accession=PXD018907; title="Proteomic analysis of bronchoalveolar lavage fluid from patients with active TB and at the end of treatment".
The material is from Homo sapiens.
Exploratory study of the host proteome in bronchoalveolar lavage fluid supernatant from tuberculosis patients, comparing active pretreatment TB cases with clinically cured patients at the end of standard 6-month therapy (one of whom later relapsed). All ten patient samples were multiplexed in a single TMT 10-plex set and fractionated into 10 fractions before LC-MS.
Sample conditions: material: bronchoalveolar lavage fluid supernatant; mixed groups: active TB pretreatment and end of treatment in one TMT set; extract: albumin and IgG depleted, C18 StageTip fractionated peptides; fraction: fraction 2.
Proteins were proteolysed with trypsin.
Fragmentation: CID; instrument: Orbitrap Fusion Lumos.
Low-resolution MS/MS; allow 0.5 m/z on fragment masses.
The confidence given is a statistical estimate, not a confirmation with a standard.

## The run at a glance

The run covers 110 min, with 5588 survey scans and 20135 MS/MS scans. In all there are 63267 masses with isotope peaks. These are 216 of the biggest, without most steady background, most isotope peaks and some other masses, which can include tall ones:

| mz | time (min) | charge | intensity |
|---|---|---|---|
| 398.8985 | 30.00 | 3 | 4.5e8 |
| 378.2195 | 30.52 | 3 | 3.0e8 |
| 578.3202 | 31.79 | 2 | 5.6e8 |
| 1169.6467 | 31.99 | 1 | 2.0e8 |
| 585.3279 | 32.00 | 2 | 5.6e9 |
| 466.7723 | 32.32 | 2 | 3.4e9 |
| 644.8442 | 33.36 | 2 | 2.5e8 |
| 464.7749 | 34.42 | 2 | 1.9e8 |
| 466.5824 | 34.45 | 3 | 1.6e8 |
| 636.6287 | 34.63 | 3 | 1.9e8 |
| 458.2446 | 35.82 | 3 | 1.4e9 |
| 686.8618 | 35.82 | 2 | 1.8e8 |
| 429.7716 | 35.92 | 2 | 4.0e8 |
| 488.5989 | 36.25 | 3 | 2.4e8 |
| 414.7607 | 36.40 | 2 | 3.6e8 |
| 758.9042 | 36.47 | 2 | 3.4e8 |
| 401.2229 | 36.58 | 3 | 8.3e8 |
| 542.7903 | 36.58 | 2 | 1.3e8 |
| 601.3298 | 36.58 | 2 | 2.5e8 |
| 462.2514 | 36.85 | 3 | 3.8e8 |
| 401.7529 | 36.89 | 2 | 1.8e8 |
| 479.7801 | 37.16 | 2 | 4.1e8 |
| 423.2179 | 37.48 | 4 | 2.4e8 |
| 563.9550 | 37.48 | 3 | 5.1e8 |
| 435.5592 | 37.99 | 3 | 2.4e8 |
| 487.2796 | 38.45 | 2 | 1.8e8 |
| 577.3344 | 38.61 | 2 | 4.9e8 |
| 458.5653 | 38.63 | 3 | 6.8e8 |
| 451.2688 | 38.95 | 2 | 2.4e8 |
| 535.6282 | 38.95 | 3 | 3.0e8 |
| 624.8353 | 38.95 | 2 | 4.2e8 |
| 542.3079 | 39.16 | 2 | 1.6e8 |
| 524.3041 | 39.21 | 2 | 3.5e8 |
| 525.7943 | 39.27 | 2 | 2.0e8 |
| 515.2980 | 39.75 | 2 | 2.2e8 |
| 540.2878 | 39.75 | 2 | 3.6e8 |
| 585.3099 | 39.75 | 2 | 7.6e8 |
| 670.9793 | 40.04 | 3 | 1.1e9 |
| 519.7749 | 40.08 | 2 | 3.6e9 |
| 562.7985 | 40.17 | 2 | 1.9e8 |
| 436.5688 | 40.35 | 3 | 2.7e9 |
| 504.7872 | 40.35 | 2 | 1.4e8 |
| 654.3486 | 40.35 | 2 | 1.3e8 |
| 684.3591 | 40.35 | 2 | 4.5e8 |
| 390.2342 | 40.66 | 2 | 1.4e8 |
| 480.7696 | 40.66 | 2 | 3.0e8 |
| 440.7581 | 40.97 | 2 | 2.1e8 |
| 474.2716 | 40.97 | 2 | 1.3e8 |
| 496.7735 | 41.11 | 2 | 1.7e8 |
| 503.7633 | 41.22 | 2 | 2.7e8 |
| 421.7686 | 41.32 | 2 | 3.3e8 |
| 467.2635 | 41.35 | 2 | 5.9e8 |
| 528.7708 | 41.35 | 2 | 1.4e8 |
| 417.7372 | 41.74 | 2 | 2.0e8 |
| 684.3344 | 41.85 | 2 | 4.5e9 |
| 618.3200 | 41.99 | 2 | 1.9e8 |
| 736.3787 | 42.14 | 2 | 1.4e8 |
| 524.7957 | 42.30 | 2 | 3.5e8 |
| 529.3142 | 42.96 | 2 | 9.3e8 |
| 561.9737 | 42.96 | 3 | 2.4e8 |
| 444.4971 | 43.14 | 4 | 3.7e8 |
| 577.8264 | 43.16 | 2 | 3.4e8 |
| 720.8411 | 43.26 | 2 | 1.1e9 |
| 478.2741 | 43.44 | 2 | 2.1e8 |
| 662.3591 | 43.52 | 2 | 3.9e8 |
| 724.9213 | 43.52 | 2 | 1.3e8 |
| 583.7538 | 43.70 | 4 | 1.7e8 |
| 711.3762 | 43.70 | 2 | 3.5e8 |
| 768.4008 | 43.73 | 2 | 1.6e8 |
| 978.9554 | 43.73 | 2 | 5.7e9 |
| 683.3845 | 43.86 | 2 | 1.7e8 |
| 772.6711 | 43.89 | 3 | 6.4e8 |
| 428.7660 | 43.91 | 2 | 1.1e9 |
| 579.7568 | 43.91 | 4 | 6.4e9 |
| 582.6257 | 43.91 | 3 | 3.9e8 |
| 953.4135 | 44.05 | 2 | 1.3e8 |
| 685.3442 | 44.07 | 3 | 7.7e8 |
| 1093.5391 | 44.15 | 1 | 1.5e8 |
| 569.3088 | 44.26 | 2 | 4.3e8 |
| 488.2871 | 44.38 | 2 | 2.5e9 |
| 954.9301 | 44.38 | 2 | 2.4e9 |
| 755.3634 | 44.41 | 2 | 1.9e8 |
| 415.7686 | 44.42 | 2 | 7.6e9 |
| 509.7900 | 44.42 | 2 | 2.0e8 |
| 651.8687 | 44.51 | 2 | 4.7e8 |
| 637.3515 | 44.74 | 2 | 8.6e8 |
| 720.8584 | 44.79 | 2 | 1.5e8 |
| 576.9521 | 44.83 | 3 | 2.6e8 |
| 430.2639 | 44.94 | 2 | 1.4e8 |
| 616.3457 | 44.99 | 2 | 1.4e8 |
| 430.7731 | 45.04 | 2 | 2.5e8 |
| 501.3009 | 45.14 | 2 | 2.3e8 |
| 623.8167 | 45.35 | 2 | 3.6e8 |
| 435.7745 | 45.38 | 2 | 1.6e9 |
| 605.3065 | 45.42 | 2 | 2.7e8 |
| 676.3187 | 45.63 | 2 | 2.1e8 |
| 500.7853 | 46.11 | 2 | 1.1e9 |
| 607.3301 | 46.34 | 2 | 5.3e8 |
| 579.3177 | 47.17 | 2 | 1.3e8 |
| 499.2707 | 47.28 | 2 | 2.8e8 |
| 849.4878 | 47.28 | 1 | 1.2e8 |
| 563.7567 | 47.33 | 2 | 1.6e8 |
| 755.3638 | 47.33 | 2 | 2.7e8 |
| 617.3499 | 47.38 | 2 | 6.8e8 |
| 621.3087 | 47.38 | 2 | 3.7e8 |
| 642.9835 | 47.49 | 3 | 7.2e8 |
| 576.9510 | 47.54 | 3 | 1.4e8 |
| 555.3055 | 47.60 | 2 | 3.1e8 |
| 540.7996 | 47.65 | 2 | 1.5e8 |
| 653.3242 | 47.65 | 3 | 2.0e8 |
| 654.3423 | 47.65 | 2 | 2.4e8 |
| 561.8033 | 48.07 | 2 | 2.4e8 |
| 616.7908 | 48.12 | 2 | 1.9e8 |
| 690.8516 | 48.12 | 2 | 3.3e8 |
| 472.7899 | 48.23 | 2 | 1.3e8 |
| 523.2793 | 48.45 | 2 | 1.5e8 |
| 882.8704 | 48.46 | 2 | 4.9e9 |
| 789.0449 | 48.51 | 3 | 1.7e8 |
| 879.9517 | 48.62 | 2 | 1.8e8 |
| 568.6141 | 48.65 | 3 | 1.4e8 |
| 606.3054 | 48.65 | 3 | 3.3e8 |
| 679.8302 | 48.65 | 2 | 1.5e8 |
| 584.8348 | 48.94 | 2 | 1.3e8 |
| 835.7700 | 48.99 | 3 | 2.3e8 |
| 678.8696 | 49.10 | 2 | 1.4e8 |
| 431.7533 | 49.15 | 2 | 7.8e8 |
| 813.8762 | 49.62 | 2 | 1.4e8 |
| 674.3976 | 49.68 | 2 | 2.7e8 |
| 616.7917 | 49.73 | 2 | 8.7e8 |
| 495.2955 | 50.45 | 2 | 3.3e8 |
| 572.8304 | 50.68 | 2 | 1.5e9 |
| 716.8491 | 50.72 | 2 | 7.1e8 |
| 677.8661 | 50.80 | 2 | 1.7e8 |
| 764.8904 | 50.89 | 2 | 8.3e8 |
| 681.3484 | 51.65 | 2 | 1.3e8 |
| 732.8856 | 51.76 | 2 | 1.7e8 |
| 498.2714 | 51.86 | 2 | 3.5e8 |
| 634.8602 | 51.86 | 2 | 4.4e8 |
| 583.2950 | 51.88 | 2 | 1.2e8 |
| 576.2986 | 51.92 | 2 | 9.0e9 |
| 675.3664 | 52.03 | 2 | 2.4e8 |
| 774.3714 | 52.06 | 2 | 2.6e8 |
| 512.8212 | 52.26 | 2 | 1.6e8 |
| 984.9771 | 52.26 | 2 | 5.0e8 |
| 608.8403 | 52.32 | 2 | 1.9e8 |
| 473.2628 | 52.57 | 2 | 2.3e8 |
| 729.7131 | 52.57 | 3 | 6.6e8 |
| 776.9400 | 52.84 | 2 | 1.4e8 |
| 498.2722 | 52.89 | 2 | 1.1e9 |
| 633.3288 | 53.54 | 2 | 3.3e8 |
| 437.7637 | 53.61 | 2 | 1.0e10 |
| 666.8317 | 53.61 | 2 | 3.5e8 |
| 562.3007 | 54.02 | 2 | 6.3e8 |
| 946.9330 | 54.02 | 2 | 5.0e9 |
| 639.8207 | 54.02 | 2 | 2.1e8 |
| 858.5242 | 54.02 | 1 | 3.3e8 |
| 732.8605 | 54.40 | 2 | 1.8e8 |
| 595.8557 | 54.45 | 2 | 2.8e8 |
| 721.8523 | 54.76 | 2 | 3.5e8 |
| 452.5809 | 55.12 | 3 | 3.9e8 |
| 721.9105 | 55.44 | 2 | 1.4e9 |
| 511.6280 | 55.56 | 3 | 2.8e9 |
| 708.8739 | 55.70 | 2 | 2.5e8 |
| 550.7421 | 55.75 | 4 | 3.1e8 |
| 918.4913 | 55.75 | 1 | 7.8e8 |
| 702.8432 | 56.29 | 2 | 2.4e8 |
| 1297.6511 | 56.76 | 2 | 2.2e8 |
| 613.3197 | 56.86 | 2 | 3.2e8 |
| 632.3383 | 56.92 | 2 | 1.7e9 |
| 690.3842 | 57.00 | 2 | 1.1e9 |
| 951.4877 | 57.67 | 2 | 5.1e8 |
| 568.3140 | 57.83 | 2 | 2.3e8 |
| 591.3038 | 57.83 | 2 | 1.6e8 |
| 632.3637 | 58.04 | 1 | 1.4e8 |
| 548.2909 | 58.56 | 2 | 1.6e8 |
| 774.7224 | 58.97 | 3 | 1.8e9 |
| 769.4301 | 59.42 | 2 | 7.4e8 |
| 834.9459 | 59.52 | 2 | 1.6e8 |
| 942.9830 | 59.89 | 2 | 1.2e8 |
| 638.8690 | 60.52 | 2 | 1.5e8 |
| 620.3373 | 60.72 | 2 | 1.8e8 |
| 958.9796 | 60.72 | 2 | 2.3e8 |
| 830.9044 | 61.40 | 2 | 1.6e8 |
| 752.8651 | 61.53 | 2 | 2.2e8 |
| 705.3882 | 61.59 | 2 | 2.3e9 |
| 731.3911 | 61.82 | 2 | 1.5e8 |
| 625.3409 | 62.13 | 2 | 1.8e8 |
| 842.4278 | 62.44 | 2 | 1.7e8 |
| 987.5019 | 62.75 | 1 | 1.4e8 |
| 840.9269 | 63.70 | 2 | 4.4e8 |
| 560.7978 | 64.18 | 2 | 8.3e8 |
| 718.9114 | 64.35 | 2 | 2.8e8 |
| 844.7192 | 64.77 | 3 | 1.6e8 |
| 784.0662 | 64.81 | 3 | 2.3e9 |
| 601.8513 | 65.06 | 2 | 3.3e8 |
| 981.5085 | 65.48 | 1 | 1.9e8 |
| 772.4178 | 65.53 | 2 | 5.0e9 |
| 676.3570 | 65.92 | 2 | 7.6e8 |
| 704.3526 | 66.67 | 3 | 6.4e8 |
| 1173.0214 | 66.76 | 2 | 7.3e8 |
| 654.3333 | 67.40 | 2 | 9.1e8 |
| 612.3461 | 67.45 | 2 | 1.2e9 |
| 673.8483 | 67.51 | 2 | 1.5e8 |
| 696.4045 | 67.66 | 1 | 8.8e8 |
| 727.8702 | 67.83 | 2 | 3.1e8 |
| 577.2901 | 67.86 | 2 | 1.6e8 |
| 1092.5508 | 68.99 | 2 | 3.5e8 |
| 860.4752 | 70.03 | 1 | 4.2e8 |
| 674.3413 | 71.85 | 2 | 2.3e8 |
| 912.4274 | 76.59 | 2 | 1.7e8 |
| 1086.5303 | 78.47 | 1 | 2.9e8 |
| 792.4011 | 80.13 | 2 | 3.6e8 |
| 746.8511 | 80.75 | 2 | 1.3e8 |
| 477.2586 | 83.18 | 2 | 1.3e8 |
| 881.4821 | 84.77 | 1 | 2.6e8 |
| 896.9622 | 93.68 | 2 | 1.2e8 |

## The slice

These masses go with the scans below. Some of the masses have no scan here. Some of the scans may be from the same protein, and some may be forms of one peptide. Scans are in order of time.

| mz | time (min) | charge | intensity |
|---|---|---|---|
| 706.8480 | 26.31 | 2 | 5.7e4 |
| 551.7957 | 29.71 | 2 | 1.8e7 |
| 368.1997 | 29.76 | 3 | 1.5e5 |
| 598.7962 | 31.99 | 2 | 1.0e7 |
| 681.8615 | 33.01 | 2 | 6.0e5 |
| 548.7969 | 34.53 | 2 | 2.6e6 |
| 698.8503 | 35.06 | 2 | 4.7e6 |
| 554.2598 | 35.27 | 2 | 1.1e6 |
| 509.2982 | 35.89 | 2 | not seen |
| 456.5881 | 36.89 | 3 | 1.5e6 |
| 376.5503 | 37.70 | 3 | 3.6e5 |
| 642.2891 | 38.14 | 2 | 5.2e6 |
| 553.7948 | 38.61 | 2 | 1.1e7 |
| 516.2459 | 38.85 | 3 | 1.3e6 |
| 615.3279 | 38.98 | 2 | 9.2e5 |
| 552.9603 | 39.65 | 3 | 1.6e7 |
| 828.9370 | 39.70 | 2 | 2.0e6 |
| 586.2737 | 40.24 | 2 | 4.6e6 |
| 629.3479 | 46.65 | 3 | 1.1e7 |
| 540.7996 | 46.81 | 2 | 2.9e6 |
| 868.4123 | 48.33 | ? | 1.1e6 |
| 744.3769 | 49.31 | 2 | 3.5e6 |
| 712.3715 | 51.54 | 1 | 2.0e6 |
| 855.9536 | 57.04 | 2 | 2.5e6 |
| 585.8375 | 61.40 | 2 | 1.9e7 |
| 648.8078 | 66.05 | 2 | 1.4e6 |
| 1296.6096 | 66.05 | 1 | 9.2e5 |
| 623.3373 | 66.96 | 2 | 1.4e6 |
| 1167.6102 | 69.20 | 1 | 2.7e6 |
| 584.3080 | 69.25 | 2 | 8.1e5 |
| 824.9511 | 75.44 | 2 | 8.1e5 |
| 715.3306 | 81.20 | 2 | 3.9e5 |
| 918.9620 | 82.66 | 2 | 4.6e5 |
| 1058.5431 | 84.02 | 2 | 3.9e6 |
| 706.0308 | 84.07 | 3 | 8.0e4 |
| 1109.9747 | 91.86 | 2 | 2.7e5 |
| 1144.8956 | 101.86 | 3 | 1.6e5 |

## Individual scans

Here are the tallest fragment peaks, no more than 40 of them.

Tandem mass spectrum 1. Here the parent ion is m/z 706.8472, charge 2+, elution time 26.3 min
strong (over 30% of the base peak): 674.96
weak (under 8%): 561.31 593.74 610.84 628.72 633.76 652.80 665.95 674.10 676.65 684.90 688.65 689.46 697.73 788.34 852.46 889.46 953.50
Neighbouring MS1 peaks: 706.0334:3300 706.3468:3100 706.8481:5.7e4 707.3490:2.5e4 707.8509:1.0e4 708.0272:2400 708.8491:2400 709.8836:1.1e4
Matched peaks:
mz,ion
561.31,y5
852.46,b6
953.50,b7
Likeliest peptide: (tmt)-TAM(ox)SSETPTSR - 60%
Protein: Lactoperoxidase (LPO, P22079), if the peptide is right

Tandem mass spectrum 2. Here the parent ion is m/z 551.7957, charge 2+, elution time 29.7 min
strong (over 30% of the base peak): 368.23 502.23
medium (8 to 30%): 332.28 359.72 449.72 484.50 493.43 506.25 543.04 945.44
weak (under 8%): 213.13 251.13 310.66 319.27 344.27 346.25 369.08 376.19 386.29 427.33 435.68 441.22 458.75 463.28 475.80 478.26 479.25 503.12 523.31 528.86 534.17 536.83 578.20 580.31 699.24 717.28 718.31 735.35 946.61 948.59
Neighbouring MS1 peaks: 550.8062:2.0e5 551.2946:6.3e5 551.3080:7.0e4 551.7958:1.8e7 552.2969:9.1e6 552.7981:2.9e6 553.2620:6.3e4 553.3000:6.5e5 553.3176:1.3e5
Matched peaks:
mz,ion
368.23,y3
580.31,y5
717.28,y6
386.29,b1
523.31,b2
735.35,b4
449.72,b5^2
493.43,b6^2
699.24,y6-H2O
506.25,b2-NH3
543.04,p-H2O^2
369.08,y3 iso1
Likeliest peptide: (tmt)-RHPDYSV - 98%
Protein: Albumin (ALB, P02768)

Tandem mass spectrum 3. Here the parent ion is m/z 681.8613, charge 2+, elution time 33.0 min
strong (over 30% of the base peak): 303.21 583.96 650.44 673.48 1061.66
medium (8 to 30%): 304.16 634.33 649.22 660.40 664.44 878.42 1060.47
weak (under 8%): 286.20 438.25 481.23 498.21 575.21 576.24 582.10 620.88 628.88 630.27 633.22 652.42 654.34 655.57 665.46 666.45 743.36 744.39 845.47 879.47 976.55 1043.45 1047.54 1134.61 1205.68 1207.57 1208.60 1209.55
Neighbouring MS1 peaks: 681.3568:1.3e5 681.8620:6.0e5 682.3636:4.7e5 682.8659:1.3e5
Matched peaks:
mz,ion
303.21,y2
630.27,b5
743.36,b6
1060.47,b9
286.20,y2-NH3
1043.45,b9-NH3
Likeliest peptide: (tmt)-SAGGQLTTDQR - 35%
Protein: Ras GTPase-activating-like protein IQGAP1 (IQGAP1, P46940), if the peptide is right

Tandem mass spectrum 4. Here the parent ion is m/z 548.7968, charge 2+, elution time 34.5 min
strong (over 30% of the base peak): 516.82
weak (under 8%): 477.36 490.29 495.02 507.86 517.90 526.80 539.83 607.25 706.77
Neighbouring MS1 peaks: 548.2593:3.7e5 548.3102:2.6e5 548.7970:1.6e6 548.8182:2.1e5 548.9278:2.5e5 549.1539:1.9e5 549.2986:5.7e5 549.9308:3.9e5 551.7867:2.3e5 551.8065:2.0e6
Matched peaks:
mz,ion
490.29,y4
539.83,p-H2O^2
Likeliest peptide: (tmt)-TM(ox)ELTTR - 60%
Protein: Aquaporin-5 (AQP5, P55064), if the peptide is right

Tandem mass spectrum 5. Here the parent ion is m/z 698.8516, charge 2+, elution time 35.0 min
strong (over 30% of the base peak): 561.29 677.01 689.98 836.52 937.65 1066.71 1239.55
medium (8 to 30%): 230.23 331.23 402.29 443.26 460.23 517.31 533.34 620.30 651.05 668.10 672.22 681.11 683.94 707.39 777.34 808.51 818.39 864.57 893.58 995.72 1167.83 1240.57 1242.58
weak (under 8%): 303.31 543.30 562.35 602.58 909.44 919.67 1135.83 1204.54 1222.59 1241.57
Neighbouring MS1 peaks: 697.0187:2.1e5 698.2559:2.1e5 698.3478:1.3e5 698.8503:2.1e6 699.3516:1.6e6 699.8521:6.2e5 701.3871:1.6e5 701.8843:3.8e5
Matched peaks:
mz,ion
460.23,y4
561.29,y5
777.34,y7
864.57,y8
995.72,y9
1066.71,y10
331.23,b1
402.29,b2
533.34,b3
620.30,b4
707.39,b5
836.52,b6
937.65,b7
1135.83,b9
1222.59,b10
443.26,y4-NH3
543.30,y5-H2O
602.58,b4-H2O
818.39,b6-H2O
919.67,b7-H2O
1204.54,b10-H2O
303.31,a1
808.51,a6
909.44,a7
689.98,p-H2O^2
562.35,y5 iso1
Likeliest peptide: (tmt)-TAMSSETPTSR - 99%
Protein: Lactoperoxidase (LPO, P22079)

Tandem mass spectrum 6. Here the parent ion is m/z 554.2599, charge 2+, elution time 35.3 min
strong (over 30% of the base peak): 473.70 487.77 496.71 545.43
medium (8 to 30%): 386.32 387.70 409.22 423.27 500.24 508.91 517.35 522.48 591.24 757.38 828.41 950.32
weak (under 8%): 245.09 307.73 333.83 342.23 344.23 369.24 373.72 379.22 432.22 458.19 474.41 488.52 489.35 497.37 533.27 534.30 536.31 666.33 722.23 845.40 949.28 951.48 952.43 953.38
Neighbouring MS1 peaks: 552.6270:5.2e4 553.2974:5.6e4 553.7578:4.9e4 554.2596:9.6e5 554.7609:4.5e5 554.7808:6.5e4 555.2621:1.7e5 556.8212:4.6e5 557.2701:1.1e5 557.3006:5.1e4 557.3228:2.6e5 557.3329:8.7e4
Matched peaks:
mz,ion
591.24,y5
722.23,y6
386.32,b1
517.35,b2
387.70,b4^2
845.40,b5
423.27,b5^2
487.77,b6^2
245.09,y2-H2O
500.24,b2-NH3
757.38,b4-NH3
828.41,b5-NH3
545.43,p-H2O^2
Likeliest peptide: (tmt)-RMPC(cam)AED - 98%
Protein: Albumin (ALB, P02768)

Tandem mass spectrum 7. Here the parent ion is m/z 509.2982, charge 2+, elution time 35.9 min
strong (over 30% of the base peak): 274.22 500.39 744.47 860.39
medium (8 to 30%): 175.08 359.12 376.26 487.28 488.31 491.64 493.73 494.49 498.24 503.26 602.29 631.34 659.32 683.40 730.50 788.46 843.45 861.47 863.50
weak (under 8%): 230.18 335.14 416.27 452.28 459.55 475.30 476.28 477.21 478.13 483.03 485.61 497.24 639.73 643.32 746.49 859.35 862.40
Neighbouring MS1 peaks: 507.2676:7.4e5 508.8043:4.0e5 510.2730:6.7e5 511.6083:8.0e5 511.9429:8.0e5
Matched peaks:
mz,ion
175.08,y1
416.27,y4
487.28,y5
602.29,b4
730.50,b6
843.45,b7
503.26,a3
631.34,a5
359.12,y3 or b1
659.32,y7 or b5
500.39,p-H2O^2
Likeliest peptide: (tmt)-ETAAGALR - 95%
Protein: HEAT repeat-containing protein 3 (HEATR3, Q7Z4Q2)

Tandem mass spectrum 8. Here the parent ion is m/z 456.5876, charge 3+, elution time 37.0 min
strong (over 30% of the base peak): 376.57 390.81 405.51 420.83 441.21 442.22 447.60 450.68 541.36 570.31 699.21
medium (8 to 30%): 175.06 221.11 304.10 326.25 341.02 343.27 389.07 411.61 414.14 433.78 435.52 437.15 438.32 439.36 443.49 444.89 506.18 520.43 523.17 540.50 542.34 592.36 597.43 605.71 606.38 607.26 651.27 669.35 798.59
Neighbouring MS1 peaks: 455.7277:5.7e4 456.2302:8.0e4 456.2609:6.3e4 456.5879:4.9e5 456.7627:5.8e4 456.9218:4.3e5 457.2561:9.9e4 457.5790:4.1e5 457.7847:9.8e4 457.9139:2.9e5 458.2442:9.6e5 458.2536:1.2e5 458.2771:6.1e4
Matched peaks:
mz,ion
175.06,y1
304.10,y2
441.21,y3
221.11,y3^2
570.31,y4
699.21,y5
414.14,y6^2
343.27,b1
442.22,b2
541.36,b3
669.35,b4
597.43,b8^2
326.25,b4-H2O^2
390.81,b5-H2O^2
450.68,p-H2O^3
542.34,b3 iso1
Likeliest peptide: (tmt)-LVVQEEHER - 99%
Protein: Ras GTPase-activating-like protein IQGAP1 (IQGAP1, P46940)

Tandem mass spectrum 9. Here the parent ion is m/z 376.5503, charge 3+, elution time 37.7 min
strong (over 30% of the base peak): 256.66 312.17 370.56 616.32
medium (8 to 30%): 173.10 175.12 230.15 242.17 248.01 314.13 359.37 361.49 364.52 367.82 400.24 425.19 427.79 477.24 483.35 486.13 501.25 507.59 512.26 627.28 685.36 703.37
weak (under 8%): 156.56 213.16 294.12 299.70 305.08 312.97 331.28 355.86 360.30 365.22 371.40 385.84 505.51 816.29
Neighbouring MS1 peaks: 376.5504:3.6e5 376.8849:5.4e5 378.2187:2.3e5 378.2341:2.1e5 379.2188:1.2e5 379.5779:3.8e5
Matched peaks:
mz,ion
175.12,y1
312.17,y2
156.56,y2^2
425.19,y3
213.16,y3^2
512.26,y4
256.66,y4^2
627.28,y5
314.13,y5^2
364.52,y6^2
400.24,b2
501.25,b3
616.32,b4
703.37,b5
816.29,b6
477.24,b7^2
294.12,y2-H2O
355.86,y6-H2O^2
483.35,b3-H2O
299.70,b4-H2O^2
685.36,b5-H2O
370.56,p-H2O^3
Likeliest peptide: (tmt)-GLTDSIHR - 99%
Protein: Leukocyte surface antigen CD53 (CD53, P19397)

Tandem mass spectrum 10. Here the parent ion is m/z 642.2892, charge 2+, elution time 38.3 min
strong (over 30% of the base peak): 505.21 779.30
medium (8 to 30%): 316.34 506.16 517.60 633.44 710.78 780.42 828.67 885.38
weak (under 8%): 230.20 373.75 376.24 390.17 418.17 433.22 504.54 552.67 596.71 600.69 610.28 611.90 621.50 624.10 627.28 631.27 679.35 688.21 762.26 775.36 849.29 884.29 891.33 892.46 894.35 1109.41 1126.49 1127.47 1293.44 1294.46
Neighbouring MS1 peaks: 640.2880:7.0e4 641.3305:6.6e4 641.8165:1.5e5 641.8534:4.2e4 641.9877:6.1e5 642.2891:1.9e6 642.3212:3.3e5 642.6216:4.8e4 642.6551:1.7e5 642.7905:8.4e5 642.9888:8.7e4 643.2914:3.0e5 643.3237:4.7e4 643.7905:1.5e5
Matched peaks:
mz,ion
779.30,y6
894.35,y7
390.17,b1
505.21,b2
849.29,b5
1109.41,b7
418.17,y3-NH3
633.44,p-H2O^2
506.16,b2 iso1
780.42,y6 iso1
Likeliest peptide: (tmt)-C(cam)DPC(cam)SPYR - 99%
Protein: Lactoperoxidase (LPO, P22079)

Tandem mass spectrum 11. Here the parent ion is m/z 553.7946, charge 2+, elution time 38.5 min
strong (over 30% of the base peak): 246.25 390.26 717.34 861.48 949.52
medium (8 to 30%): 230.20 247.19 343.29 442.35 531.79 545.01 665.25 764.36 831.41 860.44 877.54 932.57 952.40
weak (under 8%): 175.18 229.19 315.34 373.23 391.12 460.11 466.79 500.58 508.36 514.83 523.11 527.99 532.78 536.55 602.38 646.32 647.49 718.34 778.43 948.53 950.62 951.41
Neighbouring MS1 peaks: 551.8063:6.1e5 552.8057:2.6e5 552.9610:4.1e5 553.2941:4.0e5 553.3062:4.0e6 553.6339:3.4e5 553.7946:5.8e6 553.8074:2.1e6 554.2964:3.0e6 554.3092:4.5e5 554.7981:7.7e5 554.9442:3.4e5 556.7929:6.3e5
Matched peaks:
mz,ion
175.18,y1
390.26,y3
665.25,y5
764.36,y6
343.29,b1
442.35,b2
602.38,b3
717.34,b4
831.41,b5
932.57,b6
373.23,y3-NH3
315.34,a1
545.01,p-H2O^2
391.12,y3 iso1
718.34,b4 iso1
Likeliest peptide: (tmt)-LVC(cam)DNTR - 99%
Protein: Lactoperoxidase (LPO, P22079)

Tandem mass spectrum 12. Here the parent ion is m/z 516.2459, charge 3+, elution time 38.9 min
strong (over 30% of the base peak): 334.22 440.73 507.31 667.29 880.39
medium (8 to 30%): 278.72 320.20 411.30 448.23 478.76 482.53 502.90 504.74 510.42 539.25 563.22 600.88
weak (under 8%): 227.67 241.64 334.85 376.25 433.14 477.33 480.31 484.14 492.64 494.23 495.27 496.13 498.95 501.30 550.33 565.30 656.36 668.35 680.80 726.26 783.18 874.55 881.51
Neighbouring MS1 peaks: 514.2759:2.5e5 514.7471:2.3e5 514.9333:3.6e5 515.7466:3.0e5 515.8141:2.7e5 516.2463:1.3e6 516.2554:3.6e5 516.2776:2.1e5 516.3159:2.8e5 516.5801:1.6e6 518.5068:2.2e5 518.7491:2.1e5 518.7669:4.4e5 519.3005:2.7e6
Matched peaks:
mz,ion
448.23,y3
563.22,y4
726.26,y5
783.18,y6
880.39,y7
440.73,y7^2
504.74,y8^2
241.64,b2^2
539.25,b3
667.29,b4
334.22,b4^2
411.30,b6^2
492.64,b7^2
550.33,b8^2
510.42,p-H2O^3
668.35,b4 iso1
881.51,y7 iso1
Likeliest peptide: (tmt)-DHGQPGYN(deam)SWR - 99%
Protein: Lactoperoxidase (LPO, P22079)

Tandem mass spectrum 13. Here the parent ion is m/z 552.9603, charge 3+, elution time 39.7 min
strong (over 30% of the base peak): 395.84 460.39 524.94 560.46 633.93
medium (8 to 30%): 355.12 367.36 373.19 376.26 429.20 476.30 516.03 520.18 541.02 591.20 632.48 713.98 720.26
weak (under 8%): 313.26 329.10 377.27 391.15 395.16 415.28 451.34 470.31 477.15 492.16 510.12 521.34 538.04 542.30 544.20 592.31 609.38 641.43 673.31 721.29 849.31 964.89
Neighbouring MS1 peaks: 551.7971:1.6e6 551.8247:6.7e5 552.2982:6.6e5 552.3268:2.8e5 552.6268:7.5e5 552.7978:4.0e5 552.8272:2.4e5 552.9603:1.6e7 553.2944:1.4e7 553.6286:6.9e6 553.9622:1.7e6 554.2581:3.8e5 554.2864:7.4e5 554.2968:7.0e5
Matched peaks:
mz,ion
376.26,y1
367.36,y2^2
395.84,y3^2
460.39,y4^2
524.94,y5^2
560.46,y6^2
633.93,y7^2
713.98,y8^2
476.30,y8^3
391.15,b3
538.04,b4
609.38,b5
641.43,b9^2
516.03,y5-H2O^2
373.19,b3-H2O
520.18,b4-H2O
591.20,b5-H2O
720.26,b6-H2O
849.31,b7-H2O
632.48,b9-H2O^2
377.27,y1 iso1
521.34,b4-H2O iso1
592.31,b5-H2O iso1
721.29,b6-H2O iso1
Likeliest peptide: ETC(cam)FAEEGK(tmt)K(tmt) - 99%
Protein: Albumin (ALB, P02768)

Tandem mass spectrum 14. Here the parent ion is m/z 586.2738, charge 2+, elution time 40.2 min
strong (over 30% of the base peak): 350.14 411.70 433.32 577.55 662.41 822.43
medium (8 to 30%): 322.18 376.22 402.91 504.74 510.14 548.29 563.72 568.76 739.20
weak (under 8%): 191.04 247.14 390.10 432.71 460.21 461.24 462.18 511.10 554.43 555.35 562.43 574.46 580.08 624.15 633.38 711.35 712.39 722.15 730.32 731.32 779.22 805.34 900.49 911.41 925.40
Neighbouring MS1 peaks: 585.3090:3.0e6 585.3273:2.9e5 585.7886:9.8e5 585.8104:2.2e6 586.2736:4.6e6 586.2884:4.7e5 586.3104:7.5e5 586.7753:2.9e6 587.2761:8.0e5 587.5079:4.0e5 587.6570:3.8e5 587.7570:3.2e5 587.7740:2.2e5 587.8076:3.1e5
Matched peaks:
mz,ion
376.22,y1
433.32,y2
548.29,y3
662.41,y4
822.43,y5
411.70,y5^2
504.74,y6^2
350.14,b2
510.14,b3
624.15,b4
739.20,b5
805.34,y5-NH3
402.91,y5-H2O^2
722.15,b5-NH3
779.22,b6-NH3
322.18,a2
577.55,p-H2O^2
511.10,b3 iso1
Likeliest peptide: YWC(cam)NDGK(tmt) - 99%
Protein: Lysozyme C (LYZ, P61626)

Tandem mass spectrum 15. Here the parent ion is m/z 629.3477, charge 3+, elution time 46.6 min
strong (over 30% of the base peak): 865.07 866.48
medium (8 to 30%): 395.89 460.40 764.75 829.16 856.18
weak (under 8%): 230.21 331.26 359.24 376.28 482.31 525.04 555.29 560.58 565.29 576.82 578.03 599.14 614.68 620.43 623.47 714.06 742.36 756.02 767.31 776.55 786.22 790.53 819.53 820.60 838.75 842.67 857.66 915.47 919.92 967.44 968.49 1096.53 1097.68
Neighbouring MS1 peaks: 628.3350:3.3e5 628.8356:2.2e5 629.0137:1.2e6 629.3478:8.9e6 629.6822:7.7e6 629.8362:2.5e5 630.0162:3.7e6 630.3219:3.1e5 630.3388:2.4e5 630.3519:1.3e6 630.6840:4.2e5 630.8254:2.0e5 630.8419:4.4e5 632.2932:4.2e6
Compared with scan 13, this peptide measures about 229.16 Da heavier. Recurring here: scan 13's y1, y3^2, y5^2, y6^2 and y8^2. Shifted by that mass: scan 13's b3 to 620.43, b4 to 767.31.
Matched peaks:
mz,ion
376.28,y1
790.53,y3
395.89,y3^2
525.04,y5^2
560.58,y6^2
714.06,y8^2
764.75,y9^2
620.43,b3
767.31,b4
967.44,b6
1096.53,b7
331.26,a1
460.40,y4^2 or b2
623.47,p-H2O^3
968.49,b6 iso1
1097.68,b7 iso1
Likeliest peptide: (tmt)-ETC(cam)FAEEGK(tmt)K(tmt) - 99%
Protein: Albumin (ALB, P02768)

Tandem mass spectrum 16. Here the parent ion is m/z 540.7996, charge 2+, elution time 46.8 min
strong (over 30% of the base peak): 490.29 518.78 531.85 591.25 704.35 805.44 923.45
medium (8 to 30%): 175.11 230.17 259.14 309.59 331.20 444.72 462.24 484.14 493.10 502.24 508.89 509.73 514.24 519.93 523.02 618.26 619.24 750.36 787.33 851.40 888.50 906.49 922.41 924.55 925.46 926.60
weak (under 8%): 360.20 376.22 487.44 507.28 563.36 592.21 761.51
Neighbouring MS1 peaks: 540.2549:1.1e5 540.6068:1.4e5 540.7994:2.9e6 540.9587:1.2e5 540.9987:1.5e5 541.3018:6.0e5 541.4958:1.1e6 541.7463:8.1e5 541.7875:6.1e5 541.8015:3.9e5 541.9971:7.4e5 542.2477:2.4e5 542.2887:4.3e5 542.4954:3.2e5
Matched peaks:
mz,ion
175.11,y1
490.29,y4
750.36,y6
331.20,b1
462.24,b2
591.25,b3
704.35,b4
805.44,b5
906.49,b6
259.14,y2-NH3
360.20,y3-NH3
787.33,b5-H2O
888.50,b6-H2O
563.36,a3
531.85,p-H2O^2
592.21,b3 iso1
Likeliest peptide: (tmt)-TMELTTR - 99%
Protein: Aquaporin-5 (AQP5, P55064)

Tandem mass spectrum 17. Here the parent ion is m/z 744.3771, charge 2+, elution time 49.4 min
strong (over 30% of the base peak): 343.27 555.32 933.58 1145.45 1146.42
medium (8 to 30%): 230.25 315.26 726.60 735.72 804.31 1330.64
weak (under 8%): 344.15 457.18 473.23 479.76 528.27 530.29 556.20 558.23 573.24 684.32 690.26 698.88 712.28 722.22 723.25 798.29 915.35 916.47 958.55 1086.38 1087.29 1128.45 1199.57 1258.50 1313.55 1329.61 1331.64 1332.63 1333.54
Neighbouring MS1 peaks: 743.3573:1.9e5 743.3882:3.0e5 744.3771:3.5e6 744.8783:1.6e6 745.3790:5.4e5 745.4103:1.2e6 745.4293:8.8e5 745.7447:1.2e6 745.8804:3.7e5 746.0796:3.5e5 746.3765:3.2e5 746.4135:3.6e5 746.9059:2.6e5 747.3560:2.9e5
Matched peaks:
mz,ion
530.29,y4
690.26,y5
804.31,y6
933.58,y7
1145.45,y9
573.24,y9^2
343.27,b1
555.32,b3
684.32,b4
798.29,b5
958.55,b6
1086.38,b7
1199.57,b8
1313.55,b9
915.35,y7-H2O
916.47,y7-NH3
1128.45,y9-NH3
315.26,a1
556.20,b3 iso1
1087.29,b7 iso1
1146.42,y9 iso1
Likeliest peptide: (tmt)-IPDENC(cam)QINR - 99%
Protein: Transmembrane glycoprotein NMB (GPNMB, Q14956)

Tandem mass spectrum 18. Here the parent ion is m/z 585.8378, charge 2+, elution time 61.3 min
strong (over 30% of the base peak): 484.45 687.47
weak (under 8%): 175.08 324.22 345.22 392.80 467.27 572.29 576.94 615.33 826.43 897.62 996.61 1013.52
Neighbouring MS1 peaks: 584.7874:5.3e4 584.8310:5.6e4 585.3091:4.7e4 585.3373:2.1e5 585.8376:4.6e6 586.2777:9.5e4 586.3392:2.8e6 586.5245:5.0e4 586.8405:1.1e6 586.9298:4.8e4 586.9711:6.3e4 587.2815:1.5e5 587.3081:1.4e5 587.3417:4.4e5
Matched peaks:
mz,ion
175.08,y1
484.45,y4
826.43,y8
345.22,b1
572.29,b4
687.47,b5
897.62,b7
996.61,b8
467.27,y4-NH3
576.94,p-H2O^2
Likeliest peptide: (tmt)-DGGIDPLVR - 99%
Protein: Lactoperoxidase (LPO, P22079)

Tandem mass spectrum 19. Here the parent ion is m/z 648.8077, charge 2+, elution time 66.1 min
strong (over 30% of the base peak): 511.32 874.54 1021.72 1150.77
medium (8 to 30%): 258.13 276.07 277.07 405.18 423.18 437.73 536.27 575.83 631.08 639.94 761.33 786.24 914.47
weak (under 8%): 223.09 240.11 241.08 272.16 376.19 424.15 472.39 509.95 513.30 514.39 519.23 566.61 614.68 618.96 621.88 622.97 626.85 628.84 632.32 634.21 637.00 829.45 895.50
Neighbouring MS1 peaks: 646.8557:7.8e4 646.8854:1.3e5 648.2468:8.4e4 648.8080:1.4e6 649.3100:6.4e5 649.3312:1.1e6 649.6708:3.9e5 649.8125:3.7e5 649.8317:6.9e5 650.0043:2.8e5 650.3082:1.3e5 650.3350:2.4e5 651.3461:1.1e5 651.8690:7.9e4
Matched peaks:
mz,ion
276.07,y2
423.18,y3
536.27,y4
472.39,b2
632.32,b3
761.33,b4
874.54,b5
258.13,y2-H2O
405.18,y3-H2O
519.23,y4-NH3
639.94,p-H2O^2
424.15,y3 iso1
Likeliest peptide: (tmt)-QNC(cam)ELFEQ - 99%
Protein: Albumin (ALB, P02768)

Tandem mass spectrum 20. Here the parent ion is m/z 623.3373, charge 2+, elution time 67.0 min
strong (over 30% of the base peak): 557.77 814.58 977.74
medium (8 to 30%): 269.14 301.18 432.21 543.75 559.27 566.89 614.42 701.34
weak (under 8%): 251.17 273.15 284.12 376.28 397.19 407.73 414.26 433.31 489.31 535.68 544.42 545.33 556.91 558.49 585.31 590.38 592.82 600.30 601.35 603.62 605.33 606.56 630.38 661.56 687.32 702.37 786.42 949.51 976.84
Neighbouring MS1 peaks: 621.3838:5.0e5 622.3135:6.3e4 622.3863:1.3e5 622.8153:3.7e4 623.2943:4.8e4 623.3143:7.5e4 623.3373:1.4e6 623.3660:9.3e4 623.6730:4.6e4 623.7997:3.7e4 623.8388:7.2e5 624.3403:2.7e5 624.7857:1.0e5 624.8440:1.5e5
Matched peaks:
mz,ion
269.14,y2
432.21,y3
545.33,y4
273.15,y4^2
687.32,y6
559.27,b3
630.38,b4
701.34,b5
814.58,b6
557.77,b8^2
251.17,y2-H2O
414.26,y3-H2O
786.42,a6
949.51,a7
614.42,p-H2O^2
433.31,y3 iso1
702.37,b5 iso1
Likeliest peptide: (tmt)-EAEAAIYHL - 98%
Protein: Pyruvate kinase PKM (PKM, P14618)

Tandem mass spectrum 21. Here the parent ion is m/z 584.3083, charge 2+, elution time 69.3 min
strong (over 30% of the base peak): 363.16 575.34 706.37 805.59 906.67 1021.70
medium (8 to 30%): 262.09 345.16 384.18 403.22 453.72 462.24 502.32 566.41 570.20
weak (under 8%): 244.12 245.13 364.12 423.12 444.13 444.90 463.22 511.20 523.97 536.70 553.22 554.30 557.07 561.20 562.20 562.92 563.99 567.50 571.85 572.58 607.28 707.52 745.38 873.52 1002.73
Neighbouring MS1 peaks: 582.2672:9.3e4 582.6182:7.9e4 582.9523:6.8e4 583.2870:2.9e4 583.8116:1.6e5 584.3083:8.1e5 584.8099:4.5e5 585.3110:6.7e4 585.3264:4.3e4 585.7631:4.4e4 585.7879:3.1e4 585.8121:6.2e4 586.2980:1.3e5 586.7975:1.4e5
Matched peaks:
mz,ion
262.09,y2
363.16,y3
462.24,y4
561.20,y5
345.16,b1
607.28,b3
706.37,b4
805.59,b5
906.67,b6
1021.70,b7
244.12,y2-H2O
575.34,p-H2O^2
364.12,y3 iso1
463.22,y4 iso1
562.20,y5 iso1
707.52,b4 iso1
Likeliest peptide: (tmt)-DVYVVTDQ - 99%
Protein: Transmembrane glycoprotein NMB (GPNMB, Q14956)

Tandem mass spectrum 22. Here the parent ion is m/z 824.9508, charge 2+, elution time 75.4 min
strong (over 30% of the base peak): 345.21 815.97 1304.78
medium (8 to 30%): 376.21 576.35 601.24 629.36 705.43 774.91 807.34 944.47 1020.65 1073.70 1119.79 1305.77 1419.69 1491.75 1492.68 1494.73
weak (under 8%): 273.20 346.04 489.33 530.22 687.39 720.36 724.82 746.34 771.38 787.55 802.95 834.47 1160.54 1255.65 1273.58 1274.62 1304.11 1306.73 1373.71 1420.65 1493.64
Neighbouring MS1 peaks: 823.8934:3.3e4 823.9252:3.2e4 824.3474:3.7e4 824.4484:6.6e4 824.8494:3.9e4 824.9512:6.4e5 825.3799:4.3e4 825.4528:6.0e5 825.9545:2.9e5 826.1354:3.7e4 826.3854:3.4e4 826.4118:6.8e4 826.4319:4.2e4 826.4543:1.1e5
Matched peaks:
mz,ion
376.21,y1
489.33,y2
576.35,y3
705.43,y4
834.47,y5
1020.65,y6
1119.79,y7
1304.78,y9
345.21,b1
530.22,b3
629.36,b4
944.47,b6
1073.70,b7
1160.54,b8
1273.58,b9
687.39,y4-H2O
1255.65,b9-H2O
601.24,a4
815.97,p-H2O^2
1274.62,b9 iso1
1305.77,y9 iso1
Likeliest peptide: (tmt)-N(deam)GQVWEESLK(tmt) - 98%
Protein: Lactoperoxidase (LPO, P22079)

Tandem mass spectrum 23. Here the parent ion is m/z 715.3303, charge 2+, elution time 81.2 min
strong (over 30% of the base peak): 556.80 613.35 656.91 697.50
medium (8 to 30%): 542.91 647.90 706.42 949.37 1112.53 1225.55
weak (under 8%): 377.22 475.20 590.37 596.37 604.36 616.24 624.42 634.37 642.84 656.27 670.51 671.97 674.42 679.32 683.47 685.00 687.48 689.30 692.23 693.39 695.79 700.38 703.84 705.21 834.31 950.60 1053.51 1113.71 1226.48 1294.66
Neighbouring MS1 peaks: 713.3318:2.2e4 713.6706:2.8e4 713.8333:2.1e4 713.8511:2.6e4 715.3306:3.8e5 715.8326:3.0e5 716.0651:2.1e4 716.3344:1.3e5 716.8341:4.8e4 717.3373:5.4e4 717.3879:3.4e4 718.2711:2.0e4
Matched peaks:
mz,ion
596.37,y5
1053.51,y9
377.22,b1
634.37,b3
705.21,b4
834.31,b5
949.37,b6
1112.53,b7
1225.55,b8
616.24,b3-H2O
1294.66,b9-H2O
706.42,p-H2O^2
1113.71,b7 iso1
1226.48,b8 iso1
Likeliest peptide: (tmt)-M(ox)PC(cam)AEDYLSV - 99%
Protein: Albumin (ALB, P02768)

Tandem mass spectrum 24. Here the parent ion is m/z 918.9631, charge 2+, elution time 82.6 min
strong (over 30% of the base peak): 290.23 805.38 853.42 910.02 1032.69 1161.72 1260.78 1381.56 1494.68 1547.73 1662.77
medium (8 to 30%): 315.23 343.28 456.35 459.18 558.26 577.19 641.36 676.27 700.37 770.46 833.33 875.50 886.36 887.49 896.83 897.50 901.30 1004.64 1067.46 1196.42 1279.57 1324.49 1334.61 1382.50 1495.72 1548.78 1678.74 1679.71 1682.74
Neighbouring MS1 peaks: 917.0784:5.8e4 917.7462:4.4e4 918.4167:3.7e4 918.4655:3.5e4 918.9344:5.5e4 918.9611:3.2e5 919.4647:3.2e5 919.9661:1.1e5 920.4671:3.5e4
Matched peaks:
mz,ion
290.23,y2
577.19,y5
676.27,y6
805.38,y7
1067.46,y9
1196.42,y10
1324.49,y11
1381.56,y12
1494.68,y13
343.28,b1
456.35,b2
641.36,b4
770.46,b5
1032.69,b7
1161.72,b8
1260.78,b9
1547.73,b12
1662.77,b13
459.18,y4-NH3
315.23,a1
910.02,p-H2O^2
1382.50,y12 iso1
1495.72,y13 iso1
1548.78,b12 iso1
Likeliest peptide: (tmt)-ILGQEFDEVTADDR - 99%
Protein: Fatty acid-binding protein, adipocyte (FABP4, P15090)

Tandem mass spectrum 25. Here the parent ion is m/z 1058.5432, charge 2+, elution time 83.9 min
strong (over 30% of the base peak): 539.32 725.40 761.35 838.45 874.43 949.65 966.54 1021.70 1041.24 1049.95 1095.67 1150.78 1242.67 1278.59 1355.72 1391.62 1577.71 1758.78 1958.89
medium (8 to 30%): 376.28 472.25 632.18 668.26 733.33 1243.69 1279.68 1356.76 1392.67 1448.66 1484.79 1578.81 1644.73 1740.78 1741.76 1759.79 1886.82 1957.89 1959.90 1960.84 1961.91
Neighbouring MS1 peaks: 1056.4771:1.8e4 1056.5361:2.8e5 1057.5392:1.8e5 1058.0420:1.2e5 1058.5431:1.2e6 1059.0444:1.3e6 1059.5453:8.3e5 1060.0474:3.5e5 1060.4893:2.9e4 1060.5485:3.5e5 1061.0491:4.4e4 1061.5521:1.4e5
Compared with scan 19, this peptide measures about 819.47 Da heavier. Recurring here: scan 19's b2, b3, b4 and b5. Moved by the same mass: that scan's y2 to 1095.67 (y7 here), y3 to 1242.67 (y8 here), y4 to 1355.72 (y9 here).
Matched peaks:
mz,ion
376.28,y1
539.32,y2
668.26,y3
725.40,y4
838.45,y5
966.54,y6
1095.67,y7
1242.67,y8
1355.72,y9
1484.79,y10
1644.73,y11
1758.78,y12
472.25,b2
632.18,b3
761.35,b4
874.43,b5
1278.59,b8
1391.62,b9
1448.66,b10
1577.71,b11
1740.78,b12
733.33,a4
1049.95,p-H2O^2
1243.69,y8 iso1
1279.68,b8 iso1
1356.76,y9 iso1
1392.67,b9 iso1
1578.81,b11 iso1
1741.76,b12 iso1
1759.79,y12 iso1
Likeliest peptide: (tmt)-QNC(cam)ELFEQLGEYK(tmt) - 99%
Protein: Albumin (ALB, P02768)

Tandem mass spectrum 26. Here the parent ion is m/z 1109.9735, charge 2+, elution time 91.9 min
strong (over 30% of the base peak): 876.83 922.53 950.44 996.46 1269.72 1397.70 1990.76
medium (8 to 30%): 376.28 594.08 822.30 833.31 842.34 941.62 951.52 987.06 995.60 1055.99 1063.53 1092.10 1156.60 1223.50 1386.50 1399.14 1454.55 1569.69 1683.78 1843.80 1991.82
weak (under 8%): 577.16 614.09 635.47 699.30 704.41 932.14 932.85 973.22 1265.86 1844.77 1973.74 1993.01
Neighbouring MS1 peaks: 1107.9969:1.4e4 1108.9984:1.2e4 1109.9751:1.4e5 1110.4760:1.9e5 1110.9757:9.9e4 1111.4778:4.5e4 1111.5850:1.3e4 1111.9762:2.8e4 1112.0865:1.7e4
Matched peaks:
mz,ion
376.28,y3
822.30,y7
950.44,y8
1063.53,y9
1223.50,y10
1386.50,y11
704.41,b4
833.31,b5
996.46,b6
1156.60,b7
1269.72,b8
1397.70,b9
1454.55,b10
1569.69,b11
1683.78,b12
1843.80,b13
1990.76,b14
1973.74,b14-NH3
951.52,y8 iso1
1844.77,b13 iso1
1991.82,b14 iso1
Likeliest peptide: (tmt)-AQC(cam)DEYC(cam)IQGDNC(cam)FPI - 99%
Protein: Lactoperoxidase (LPO, P22079)

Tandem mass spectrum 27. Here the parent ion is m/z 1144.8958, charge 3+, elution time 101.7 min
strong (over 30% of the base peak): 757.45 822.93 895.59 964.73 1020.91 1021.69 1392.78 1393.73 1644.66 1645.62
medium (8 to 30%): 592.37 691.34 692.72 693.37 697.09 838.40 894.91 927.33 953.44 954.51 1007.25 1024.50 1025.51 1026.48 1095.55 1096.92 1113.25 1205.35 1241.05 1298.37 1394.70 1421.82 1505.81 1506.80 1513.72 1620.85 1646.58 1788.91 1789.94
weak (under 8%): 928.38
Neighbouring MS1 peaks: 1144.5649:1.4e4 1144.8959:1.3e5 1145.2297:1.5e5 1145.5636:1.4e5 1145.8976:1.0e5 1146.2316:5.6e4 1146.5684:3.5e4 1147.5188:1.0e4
Matched peaks:
mz,ion
592.37,y3
691.34,y4
838.40,y5
953.44,y6
1024.50,y7
1095.55,y8
1392.78,y11
697.09,y11^2
1505.81,y12
1620.85,y13
1788.91,y15
894.91,y15^2
927.33,b6
1026.48,b7
692.72,b10^2
1513.72,b11
757.45,b11^2
1644.66,b12
822.93,b12^2
964.73,b15^2
1020.91,b16^2
1113.25,b18^2
1205.35,b20^2
1241.05,b21^2
1298.37,b22^2
954.51,y6 iso1
1025.51,y7 iso1
1393.73,y11 iso1
1645.62,b12 iso1
1789.94,y15 iso1
Likeliest peptide: (tmt)-SHC(cam)IAEVENDEMPADLPSLAADFVESK(tmt) - 99%
Protein: Albumin (ALB, P02768)

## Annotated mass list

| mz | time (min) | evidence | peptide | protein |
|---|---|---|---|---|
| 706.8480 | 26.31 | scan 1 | (tmt)-TAM(ox)SSETPTSR (uncertain) | LPO, if the peptide is right |
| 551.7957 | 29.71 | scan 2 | (tmt)-RHPDYSV | ALB |
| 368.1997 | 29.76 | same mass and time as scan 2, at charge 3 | (tmt)-RHPDYSV | ALB |
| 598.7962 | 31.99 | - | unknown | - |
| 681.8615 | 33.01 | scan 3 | (tmt)-SAGGQLTTDQR (only a guess) | IQGAP1, if the peptide is right |
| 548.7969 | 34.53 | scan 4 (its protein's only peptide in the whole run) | (tmt)-TM(ox)ELTTR (uncertain) | AQP5, if the peptide is right (rests on one peptide) |
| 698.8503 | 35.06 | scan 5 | (tmt)-TAMSSETPTSR | LPO |
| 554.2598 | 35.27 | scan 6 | (tmt)-RMPC(cam)AED | ALB |
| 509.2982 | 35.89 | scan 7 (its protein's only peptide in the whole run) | (tmt)-ETAAGALR | HEATR3 (rests on one peptide) |
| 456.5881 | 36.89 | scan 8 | (tmt)-LVVQEEHER | IQGAP1 |
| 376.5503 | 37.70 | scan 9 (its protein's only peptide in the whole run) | (tmt)-GLTDSIHR | CD53 (rests on one peptide) |
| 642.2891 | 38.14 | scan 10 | (tmt)-C(cam)DPC(cam)SPYR | LPO |
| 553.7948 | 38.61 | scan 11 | (tmt)-LVC(cam)DNTR | LPO |
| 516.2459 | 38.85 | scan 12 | (tmt)-DHGQPGYN(deam)SWR | LPO |
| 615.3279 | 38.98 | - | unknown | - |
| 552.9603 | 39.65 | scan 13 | ETC(cam)FAEEGK(tmt)K(tmt) | ALB |
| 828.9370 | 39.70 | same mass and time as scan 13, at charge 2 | ETC(cam)FAEEGK(tmt)K(tmt) | ALB |
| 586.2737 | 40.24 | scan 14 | YWC(cam)NDGK(tmt) | LYZ |
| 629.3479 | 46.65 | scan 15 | (tmt)-ETC(cam)FAEEGK(tmt)K(tmt) | ALB |
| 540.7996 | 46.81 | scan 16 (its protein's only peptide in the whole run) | (tmt)-TMELTTR | AQP5 (rests on one peptide) |
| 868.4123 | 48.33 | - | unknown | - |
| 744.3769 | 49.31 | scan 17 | (tmt)-IPDENC(cam)QINR | GPNMB |
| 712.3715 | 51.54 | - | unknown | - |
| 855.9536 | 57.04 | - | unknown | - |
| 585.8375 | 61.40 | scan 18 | (tmt)-DGGIDPLVR | LPO |
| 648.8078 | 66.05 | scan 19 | (tmt)-QNC(cam)ELFEQ | ALB |
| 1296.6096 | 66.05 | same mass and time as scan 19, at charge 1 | (tmt)-QNC(cam)ELFEQ | ALB |
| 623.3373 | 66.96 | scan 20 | (tmt)-EAEAAIYHL | PKM |
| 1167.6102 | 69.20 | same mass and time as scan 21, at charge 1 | (tmt)-DVYVVTDQ | GPNMB |
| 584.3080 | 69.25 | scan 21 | (tmt)-DVYVVTDQ | GPNMB |
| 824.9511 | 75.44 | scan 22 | (tmt)-N(deam)GQVWEESLK(tmt) | LPO |
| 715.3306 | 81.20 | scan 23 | (tmt)-M(ox)PC(cam)AEDYLSV | ALB |
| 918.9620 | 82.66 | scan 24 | (tmt)-ILGQEFDEVTADDR | FABP4 |
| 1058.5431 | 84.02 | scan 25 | (tmt)-QNC(cam)ELFEQLGEYK(tmt) | ALB |
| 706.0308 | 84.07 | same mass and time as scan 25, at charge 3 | (tmt)-QNC(cam)ELFEQLGEYK(tmt) | ALB |
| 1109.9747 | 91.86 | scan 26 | (tmt)-AQC(cam)DEYC(cam)IQGDNC(cam)FPI | LPO |
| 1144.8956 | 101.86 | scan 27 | (tmt)-SHC(cam)IAEVENDEMPADLPSLAADFVESK(tmt) | ALB |

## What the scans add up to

- Scans 2, 6, 13, 15, 19, 23, 25 and 27: 7 peptides of Albumin (ALB, P02768). These scans cover residues 311-337, 361-367, 414-426, 469-479 and 589-598 of its 609 residues.
- Scans 5, 10, 11, 12, 18, 22 and 26: 7 peptides of Lactoperoxidase (LPO, P22079). These scans cover residues 58-68, 87-96, 132-139, 244-259, 506-514, 560-570 and 669-675 of its 712 residues. Scan 1 may belong here too.
- Scans 17 and 21: 2 peptides of Transmembrane glycoprotein NMB (GPNMB, Q14956). These scans cover residues 228-235 and 364-373 of its 572 residues.